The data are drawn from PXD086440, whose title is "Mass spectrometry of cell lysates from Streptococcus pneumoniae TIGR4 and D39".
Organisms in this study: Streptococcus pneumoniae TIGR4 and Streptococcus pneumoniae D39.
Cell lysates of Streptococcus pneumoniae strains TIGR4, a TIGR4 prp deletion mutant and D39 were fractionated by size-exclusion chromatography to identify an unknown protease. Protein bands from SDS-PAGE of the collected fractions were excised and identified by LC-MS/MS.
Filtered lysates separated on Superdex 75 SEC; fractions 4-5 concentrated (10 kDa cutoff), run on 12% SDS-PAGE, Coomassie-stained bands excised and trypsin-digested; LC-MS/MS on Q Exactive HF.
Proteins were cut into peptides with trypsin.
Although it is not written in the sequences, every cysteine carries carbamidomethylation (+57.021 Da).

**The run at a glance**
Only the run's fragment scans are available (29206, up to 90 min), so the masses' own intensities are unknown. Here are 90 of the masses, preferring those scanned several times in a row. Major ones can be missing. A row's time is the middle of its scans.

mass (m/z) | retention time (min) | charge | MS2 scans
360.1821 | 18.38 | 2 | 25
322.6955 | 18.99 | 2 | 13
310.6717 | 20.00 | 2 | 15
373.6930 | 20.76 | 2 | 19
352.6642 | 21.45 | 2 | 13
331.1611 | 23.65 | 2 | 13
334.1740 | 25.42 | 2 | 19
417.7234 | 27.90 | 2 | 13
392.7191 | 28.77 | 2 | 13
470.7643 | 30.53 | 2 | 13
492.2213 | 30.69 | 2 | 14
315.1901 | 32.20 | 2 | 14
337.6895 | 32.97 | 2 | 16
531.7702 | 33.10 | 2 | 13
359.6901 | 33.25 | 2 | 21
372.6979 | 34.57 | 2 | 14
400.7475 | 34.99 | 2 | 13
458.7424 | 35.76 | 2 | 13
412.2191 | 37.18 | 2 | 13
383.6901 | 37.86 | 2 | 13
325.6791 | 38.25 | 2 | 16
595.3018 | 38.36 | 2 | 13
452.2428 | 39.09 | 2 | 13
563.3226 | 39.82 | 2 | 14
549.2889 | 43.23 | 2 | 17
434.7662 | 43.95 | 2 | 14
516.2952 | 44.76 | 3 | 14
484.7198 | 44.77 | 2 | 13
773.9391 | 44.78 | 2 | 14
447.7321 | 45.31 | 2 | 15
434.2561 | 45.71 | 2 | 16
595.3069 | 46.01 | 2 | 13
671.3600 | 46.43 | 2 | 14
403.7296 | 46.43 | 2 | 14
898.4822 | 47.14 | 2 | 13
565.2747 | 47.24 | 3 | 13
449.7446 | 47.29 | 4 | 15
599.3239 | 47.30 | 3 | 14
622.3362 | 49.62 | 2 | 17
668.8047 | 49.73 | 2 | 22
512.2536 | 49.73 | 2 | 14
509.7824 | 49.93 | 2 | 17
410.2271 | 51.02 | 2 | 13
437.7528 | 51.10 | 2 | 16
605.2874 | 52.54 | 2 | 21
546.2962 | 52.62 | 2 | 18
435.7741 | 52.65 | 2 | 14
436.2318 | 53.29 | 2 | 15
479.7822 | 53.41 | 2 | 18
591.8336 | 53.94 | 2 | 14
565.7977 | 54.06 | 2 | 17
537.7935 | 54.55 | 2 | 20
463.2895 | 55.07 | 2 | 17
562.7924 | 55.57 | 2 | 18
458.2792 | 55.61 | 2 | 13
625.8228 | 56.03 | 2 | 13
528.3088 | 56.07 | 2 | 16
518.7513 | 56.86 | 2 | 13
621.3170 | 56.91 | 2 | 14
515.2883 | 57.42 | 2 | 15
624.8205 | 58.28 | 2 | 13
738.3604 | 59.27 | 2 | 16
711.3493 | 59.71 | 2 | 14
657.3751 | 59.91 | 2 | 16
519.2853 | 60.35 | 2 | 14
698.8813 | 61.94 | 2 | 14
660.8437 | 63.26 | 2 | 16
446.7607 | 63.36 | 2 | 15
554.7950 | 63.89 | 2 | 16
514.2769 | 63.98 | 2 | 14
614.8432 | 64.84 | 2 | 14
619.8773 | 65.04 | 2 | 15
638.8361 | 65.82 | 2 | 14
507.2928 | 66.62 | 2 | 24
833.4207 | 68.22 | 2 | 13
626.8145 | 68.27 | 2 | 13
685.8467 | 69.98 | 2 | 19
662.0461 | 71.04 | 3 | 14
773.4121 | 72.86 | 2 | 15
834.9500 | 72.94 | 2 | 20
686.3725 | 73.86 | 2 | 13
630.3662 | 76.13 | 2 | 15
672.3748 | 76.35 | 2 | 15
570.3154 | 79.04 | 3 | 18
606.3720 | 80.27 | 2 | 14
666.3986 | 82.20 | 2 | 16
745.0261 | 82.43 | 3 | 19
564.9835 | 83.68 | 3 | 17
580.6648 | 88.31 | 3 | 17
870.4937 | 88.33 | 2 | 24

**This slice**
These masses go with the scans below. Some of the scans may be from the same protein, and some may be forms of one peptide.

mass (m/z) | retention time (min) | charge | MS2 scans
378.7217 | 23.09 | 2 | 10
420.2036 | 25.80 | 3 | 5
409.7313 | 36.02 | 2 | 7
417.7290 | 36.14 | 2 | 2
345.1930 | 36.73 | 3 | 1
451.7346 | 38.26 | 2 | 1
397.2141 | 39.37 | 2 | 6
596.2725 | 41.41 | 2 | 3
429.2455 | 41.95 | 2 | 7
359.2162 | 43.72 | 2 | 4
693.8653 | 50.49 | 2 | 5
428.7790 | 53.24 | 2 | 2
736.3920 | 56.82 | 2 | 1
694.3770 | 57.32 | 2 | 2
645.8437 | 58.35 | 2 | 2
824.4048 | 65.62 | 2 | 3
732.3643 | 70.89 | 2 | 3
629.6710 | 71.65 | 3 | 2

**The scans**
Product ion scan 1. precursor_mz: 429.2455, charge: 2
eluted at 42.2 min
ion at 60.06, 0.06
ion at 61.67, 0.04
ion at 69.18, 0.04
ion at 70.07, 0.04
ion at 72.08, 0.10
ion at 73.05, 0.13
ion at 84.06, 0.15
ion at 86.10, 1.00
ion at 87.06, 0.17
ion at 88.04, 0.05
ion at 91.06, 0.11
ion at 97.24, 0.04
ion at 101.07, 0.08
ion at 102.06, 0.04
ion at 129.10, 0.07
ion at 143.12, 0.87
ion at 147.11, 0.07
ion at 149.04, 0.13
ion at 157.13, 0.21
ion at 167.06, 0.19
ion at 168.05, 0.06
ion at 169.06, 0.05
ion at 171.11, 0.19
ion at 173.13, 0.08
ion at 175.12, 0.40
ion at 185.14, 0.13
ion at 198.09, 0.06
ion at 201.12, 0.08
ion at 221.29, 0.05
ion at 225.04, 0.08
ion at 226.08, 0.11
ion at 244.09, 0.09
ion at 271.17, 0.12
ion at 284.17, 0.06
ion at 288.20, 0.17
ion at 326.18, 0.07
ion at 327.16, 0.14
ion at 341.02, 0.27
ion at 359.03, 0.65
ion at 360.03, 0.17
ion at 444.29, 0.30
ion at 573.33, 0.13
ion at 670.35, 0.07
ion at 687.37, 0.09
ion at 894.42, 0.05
Proposed peptides:
1. GLNEGVIR | 0.99
Annotation:
72.08	immonium V
86.10	immonium L/I
87.06	immonium N
102.06	immonium E
143.12	a2
171.11	b2
175.12	y1
271.17	y2-17
288.20	y2
444.29	y4
573.33	y5
670.35	y6-17
687.37	y6

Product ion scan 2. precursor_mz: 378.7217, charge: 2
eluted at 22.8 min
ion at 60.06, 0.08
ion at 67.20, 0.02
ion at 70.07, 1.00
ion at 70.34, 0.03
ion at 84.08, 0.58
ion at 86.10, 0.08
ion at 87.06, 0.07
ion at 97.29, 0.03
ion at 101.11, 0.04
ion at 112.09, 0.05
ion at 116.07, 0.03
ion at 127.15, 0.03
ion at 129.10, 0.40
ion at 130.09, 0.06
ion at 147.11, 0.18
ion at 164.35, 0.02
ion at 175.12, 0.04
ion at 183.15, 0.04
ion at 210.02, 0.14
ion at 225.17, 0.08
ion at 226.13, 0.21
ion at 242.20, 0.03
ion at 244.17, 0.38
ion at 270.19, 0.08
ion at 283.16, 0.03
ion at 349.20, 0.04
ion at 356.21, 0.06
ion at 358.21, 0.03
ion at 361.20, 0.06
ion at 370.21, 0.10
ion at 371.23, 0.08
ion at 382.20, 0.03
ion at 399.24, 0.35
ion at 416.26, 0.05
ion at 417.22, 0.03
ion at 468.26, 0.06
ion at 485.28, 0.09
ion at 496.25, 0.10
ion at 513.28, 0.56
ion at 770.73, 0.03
Proposed peptides: no confident match

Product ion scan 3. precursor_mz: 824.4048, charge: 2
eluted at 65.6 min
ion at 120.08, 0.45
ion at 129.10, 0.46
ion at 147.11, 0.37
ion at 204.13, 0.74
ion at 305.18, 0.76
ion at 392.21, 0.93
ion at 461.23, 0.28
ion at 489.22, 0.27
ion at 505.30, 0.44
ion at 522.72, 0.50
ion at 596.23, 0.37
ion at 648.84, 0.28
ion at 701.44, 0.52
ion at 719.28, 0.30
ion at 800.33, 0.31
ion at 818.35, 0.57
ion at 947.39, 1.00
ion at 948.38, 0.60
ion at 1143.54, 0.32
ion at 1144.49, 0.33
Proposed peptides:
1. FGFHDDVEPVLSTGK | 0.99
Annotation:
120.08	immonium F
129.10	y1-18
147.11	y1
204.13	y2
305.18	y3
392.21	y4
461.23	a4
489.22	b4
505.30	y5
522.72	b9^2
648.84	y12^2
719.28	b6
800.33	b7-18
818.35	b7
947.39	b8

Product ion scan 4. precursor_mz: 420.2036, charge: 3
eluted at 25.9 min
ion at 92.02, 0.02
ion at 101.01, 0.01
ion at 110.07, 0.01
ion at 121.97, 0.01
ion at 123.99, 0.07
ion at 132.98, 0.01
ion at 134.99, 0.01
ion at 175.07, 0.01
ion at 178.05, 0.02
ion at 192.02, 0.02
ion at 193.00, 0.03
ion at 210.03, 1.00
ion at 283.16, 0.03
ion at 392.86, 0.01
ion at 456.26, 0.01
Proposed peptides:
1. LRGEHTM[+15.9949]QDR | 0.60
2. something else | 0.40
Annotation:
110.07	immonium H
456.26	b4

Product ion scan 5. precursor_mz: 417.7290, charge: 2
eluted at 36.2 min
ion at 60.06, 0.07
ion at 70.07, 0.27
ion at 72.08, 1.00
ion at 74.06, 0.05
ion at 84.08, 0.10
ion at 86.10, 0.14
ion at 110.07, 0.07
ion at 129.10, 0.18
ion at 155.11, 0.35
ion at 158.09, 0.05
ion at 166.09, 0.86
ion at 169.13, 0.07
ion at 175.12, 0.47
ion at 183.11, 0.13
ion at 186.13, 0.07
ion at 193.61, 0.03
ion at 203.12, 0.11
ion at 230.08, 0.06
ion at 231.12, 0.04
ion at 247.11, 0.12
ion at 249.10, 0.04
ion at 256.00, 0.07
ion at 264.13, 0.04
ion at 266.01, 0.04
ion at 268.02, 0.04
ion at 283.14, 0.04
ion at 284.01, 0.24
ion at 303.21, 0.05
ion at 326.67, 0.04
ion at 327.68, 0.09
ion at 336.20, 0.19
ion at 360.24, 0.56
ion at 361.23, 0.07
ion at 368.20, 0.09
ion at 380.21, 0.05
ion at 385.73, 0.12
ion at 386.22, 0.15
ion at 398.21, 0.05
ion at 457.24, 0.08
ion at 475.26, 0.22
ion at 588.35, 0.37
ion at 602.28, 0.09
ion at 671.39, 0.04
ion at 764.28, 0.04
Proposed peptides:
1. VM[+15.9949]LDGKR | 0.99
Annotation:
72.08	immonium V
84.08	immonium K-17
86.10	immonium L/I
158.09	y1-17
175.12	y1
183.11	b2-64
186.13	int GK
247.11	b2
303.21	y2
336.20	y6-64^2
360.24	y3
368.20	y6^2
385.73	precursor-64^2
475.26	y4
588.35	y5

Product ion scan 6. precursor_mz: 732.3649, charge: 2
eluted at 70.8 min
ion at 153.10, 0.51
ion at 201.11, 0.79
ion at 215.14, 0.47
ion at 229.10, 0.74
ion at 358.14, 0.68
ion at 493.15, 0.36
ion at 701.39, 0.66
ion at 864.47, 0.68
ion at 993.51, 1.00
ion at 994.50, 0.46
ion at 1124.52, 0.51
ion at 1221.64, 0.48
Proposed peptides:
1. ELPMEYAVELNR | 0.90
Annotation:
215.14	a2
358.14	int PME
701.39	y6
864.47	y7
993.51	y8

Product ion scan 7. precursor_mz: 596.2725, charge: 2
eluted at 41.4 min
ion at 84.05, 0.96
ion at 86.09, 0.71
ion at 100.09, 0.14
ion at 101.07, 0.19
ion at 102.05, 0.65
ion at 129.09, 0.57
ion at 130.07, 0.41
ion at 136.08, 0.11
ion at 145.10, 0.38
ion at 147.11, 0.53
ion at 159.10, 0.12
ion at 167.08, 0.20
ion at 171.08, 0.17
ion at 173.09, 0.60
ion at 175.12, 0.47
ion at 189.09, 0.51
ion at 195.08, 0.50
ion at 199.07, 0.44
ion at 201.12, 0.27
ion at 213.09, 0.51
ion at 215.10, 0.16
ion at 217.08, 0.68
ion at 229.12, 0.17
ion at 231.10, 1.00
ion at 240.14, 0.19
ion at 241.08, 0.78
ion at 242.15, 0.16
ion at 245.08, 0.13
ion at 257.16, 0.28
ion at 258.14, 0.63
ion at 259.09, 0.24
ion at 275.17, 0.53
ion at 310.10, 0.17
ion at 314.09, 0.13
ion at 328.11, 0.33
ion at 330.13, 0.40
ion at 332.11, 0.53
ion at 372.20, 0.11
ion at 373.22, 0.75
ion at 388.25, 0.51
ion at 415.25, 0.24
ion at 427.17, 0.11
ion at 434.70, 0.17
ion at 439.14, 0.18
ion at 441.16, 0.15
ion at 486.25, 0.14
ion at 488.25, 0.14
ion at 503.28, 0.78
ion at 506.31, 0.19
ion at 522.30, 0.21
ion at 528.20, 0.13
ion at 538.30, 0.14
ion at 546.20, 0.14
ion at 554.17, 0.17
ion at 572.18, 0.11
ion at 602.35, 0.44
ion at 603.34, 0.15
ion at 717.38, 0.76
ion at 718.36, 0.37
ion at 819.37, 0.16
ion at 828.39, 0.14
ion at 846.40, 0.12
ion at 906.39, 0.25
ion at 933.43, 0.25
Proposed peptides:
1. EESEDVDLQK | 0.99
Annotation:
101.07	immonium Q
102.05	a1
147.11	y1
231.10	a2
241.08	b2-18
257.16	y2-18
258.14	y2-17
259.09	b2
275.17	y2
328.11	b3-18
330.13	int DVD
332.11	int SED
388.25	y3
486.25	y4-17
503.28	y4
572.18	b5-18
602.35	y5
717.38	y6
933.43	y8

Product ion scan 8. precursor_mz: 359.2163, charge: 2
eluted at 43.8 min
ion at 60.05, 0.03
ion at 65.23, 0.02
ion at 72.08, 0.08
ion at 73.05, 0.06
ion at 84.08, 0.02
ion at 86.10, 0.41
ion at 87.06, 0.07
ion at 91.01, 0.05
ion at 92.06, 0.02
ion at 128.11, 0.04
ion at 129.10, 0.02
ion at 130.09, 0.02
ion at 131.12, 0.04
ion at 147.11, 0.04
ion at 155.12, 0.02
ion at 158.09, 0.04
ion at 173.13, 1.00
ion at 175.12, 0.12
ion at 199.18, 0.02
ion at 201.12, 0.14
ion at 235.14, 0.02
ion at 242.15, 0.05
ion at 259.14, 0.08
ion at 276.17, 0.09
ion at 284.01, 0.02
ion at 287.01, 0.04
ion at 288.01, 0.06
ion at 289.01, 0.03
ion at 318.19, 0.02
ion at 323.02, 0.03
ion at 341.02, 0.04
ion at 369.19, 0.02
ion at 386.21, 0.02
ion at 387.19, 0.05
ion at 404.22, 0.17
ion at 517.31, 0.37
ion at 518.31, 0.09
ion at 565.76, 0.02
Proposed peptides: unknown

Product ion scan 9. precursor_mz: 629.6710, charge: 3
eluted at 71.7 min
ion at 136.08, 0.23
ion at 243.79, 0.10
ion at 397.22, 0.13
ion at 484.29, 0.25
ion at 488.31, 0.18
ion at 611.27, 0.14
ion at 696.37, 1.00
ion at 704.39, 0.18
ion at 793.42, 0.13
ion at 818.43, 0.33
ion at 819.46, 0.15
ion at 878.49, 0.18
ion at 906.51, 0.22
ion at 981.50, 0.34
Proposed peptides:
1. RDVLPDPLYNSQ[+0.9840]LVTR | 0.70
2. RDVLPDPLYN[+0.9840]SQLVTR | 0.15
3. something else | 0.15
The peaks do not settle the modification site.
Annotation under the best match:
136.08	immonium Y
397.22	b7^2
484.29	b4
488.31	y4
696.37	b6
704.39	y6
793.42	b7
818.43	y7
906.51	b8
981.50	y8

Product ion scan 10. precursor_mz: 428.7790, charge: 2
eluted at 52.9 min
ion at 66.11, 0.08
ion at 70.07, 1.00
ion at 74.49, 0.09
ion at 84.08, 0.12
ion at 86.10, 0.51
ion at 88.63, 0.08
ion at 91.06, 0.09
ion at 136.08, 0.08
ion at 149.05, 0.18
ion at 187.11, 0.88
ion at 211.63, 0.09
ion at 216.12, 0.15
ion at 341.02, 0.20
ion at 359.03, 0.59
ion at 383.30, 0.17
Proposed peptides:
1. SVILPTVK | 0.60
2. something else | 0.40
Annotation:
70.07	immonium P
84.08	immonium K-17
86.10	immonium L/I
187.11	b2

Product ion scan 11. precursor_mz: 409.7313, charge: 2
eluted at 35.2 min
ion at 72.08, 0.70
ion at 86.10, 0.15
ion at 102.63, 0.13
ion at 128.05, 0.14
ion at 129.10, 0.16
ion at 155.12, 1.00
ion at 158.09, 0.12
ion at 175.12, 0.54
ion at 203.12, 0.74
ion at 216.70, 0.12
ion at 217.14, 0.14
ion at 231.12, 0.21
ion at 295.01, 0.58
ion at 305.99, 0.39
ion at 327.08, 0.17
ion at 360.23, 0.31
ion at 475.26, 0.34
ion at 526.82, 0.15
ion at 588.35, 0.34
Relative to scan 5, the neutral mass is about 16.00 Da lighter. Recurring here: that scan's y1, y3, y4 and y5. Shifted by that mass: scan 5's b2 to 231.12.
Proposed peptides:
1. VMLDGKR | 0.98
Annotation:
72.08	immonium V
86.10	immonium L/I
158.09	y1-17
175.12	y1
203.12	a2
231.12	b2
360.23	y3
475.26	y4
588.35	y5

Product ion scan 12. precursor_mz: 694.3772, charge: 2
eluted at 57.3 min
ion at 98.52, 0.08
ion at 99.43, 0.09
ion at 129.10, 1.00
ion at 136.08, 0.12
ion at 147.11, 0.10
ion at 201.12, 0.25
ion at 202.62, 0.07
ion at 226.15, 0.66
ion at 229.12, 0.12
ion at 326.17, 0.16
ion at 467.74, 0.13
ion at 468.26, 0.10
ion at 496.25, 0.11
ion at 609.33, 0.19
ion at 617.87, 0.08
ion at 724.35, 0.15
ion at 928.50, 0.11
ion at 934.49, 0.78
Proposed peptides:
1. VEPKPIDLGEYK | 0.99
Annotation:
129.10	y1-18
136.08	immonium Y
147.11	y1
201.12	a2
226.15	int PK
229.12	b2
326.17	b3
496.25	y4
609.33	y5
724.35	y6
934.49	y8

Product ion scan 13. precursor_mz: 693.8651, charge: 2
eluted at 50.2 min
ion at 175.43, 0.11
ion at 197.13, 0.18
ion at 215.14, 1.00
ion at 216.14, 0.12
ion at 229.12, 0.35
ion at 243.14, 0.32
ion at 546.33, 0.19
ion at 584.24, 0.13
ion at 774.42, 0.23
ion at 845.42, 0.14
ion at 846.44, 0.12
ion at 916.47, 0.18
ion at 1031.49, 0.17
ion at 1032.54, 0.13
Proposed peptides:
1. EILDAANNTGAAVK | 0.60
2. something else | 0.40
Annotation:
215.14	a2
229.12	int LD
243.14	b2
546.33	y6
774.42	y8

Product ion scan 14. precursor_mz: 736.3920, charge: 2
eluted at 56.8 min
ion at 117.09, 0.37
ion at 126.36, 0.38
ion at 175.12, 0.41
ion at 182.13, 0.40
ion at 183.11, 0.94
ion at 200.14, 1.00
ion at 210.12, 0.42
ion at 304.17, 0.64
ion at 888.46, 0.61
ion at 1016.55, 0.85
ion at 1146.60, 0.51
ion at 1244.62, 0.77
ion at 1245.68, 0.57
Proposed peptides:
1. QVVEQTQLLEER | 0.90
Annotation:
175.12	y1
200.14	a2
210.12	b2-18
304.17	y2
888.46	y7
1016.55	y8

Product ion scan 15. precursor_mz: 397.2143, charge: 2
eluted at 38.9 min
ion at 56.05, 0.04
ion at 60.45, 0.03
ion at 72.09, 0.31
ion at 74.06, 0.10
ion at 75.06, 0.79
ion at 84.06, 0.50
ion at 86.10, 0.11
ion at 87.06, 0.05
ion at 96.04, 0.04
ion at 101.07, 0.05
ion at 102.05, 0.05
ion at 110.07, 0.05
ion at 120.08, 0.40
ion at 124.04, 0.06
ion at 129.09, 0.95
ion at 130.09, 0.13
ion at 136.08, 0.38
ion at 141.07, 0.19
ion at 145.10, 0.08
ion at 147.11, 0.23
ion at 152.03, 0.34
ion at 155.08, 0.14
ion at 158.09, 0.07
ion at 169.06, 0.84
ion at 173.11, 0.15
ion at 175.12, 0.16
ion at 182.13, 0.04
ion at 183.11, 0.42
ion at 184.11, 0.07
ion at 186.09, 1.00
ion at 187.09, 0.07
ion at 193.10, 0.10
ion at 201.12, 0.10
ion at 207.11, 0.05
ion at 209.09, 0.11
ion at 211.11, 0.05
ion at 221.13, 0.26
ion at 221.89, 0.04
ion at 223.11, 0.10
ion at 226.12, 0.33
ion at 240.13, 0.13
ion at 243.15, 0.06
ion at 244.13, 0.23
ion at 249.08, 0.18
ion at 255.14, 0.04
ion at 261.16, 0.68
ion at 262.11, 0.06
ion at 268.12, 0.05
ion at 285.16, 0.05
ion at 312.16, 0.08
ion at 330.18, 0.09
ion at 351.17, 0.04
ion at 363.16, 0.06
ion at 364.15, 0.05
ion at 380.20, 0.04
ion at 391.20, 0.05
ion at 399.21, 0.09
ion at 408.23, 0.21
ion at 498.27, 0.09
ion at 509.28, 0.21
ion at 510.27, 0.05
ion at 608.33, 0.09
Proposed peptides:
1. GQVTFNK | 0.99
Annotation:
74.06	immonium T
87.06	immonium N
101.07	immonium Q
120.08	immonium F
130.09	y1-17
147.11	y1
158.09	a2
169.06	b2-17
186.09	b2
187.09	b2 M+1
243.15	y2-18
244.13	y2-17
255.14	y4^2
261.16	y2
285.16	b3
391.20	y3-17
408.23	y3
509.28	y4
608.33	y5

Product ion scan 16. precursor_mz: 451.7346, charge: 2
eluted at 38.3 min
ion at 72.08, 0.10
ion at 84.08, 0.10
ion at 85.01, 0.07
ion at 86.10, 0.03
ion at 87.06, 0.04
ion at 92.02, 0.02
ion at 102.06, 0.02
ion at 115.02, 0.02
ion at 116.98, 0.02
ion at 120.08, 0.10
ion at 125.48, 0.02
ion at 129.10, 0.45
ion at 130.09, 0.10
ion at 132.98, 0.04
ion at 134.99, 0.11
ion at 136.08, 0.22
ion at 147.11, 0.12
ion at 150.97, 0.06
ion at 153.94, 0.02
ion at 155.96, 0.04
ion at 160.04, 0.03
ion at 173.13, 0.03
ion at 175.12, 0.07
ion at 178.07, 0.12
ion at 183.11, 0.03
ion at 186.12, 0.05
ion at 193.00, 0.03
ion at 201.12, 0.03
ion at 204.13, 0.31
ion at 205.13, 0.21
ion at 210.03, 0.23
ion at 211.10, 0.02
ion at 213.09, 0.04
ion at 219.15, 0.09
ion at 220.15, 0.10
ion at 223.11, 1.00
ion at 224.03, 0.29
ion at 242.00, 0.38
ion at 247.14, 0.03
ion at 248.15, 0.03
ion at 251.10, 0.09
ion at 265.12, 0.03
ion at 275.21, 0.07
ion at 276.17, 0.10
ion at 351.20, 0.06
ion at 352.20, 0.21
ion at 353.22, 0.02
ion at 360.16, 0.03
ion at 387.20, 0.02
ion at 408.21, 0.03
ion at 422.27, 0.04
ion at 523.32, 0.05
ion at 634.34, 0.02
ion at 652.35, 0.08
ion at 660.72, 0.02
Proposed peptides:
1. SYETFKK | 0.99
Annotation:
84.08	immonium K-17
102.06	immonium E
120.08	immonium F
129.10	y1-18
136.08	immonium Y
147.11	y1
223.11	a2
251.10	b2
275.21	y2
408.21	y6^2
422.27	y3
523.32	y4
634.34	y5-18
652.35	y5

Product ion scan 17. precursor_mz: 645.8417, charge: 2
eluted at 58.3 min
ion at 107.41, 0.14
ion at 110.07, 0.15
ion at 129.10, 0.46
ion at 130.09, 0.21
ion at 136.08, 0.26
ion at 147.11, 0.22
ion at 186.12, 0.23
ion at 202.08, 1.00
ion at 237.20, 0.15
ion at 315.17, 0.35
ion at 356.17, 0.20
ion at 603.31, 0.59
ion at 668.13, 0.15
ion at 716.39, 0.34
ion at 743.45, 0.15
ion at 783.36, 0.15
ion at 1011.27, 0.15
Proposed peptides:
1. SNILM[+15.9949]IGPTGSGK | 0.90
Annotation:
129.10	y1-18
130.09	y1-17
147.11	y1
186.12	y2-18
202.08	b2
315.17	b3
603.31	y7
716.39	y8

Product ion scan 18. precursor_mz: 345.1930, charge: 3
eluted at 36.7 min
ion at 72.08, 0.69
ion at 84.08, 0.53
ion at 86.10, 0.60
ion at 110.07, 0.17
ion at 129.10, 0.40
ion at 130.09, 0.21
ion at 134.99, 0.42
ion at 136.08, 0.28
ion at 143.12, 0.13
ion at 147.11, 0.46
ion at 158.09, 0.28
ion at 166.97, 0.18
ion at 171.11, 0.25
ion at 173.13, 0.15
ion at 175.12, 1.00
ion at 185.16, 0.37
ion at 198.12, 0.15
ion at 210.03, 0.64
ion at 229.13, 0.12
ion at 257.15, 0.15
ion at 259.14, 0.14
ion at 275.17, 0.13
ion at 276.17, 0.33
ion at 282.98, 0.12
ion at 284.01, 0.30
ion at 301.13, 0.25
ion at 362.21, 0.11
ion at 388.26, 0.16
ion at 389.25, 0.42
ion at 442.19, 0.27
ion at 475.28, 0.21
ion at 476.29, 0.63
Proposed peptides:
1. KSENVSITR | 0.99
Annotation:
72.08	immonium V
84.08	immonium K-17
86.10	immonium L/I
158.09	y1-17
175.12	y1
198.12	b2-18
259.14	y2-17
276.17	y2
389.25	y3
442.19	b4-17
476.29	y4

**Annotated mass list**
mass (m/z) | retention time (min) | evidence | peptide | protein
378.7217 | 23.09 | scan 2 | not assigned | -
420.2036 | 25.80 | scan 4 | LRGEHTM[+15.9949]QDR (uncertain) | rpsG, if the peptide is right
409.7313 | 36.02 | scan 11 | VMLDGKR | rpsG
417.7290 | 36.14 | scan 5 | VM[+15.9949]LDGKR | rpsG
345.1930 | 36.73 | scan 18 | KSENVSITR | clpX
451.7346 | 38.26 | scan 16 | SYETFKK | sufB
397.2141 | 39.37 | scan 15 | GQVTFNK | sufB
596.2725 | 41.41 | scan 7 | EESEDVDLQK | clpX
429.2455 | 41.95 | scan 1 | GLNEGVIR | sufB
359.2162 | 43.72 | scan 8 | not assigned | -
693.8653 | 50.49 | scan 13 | EILDAANNTGAAVK (uncertain) | rpsG, if the peptide is right
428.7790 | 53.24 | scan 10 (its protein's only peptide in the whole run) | SVILPTVK (uncertain) | Phage terminase large subunit (A0AA87C8N8), if the peptide is right (rests on one peptide)
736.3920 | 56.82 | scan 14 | QVVEQTQLLEER | Transcriptional regulator, putative (A0A0H2ZQ29)
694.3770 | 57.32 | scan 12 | VEPKPIDLGEYK | sufB
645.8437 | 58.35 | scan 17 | SNILM[+15.9949]IGPTGSGK | clpX
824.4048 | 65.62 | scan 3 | FGFHDDVEPVLSTGK | sufB
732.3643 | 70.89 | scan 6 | ELPMEYAVELNR | sufB
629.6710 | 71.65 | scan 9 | RDVLPDPLYNSQ[+0.9840]LVTR (site uncertain) | rpsG

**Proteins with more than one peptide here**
- Scans 1, 3, 6, 12, 15 and 16: 6 peptides of FeS assembly protein SufB (sufB, A0A0H2ZM29). These scans cover residues 6-40, 59-65, 363-369 and 448-459 of its 470 residues.
- Scans 5, 9 and 11: 2 peptides of Small ribosomal subunit protein uS7 (rpsG, Q04MH8). These scans cover residues 10-25 and 30-36 of its 156 residues. Scans 4 and 13 may belong here too.
- Scans 7, 17 and 18: 3 peptides of ATP-dependent Clp protease ATP-binding subunit ClpX (clpX, Q04JH9). These scans cover residues 103-125 and 192-200 of its 410 residues.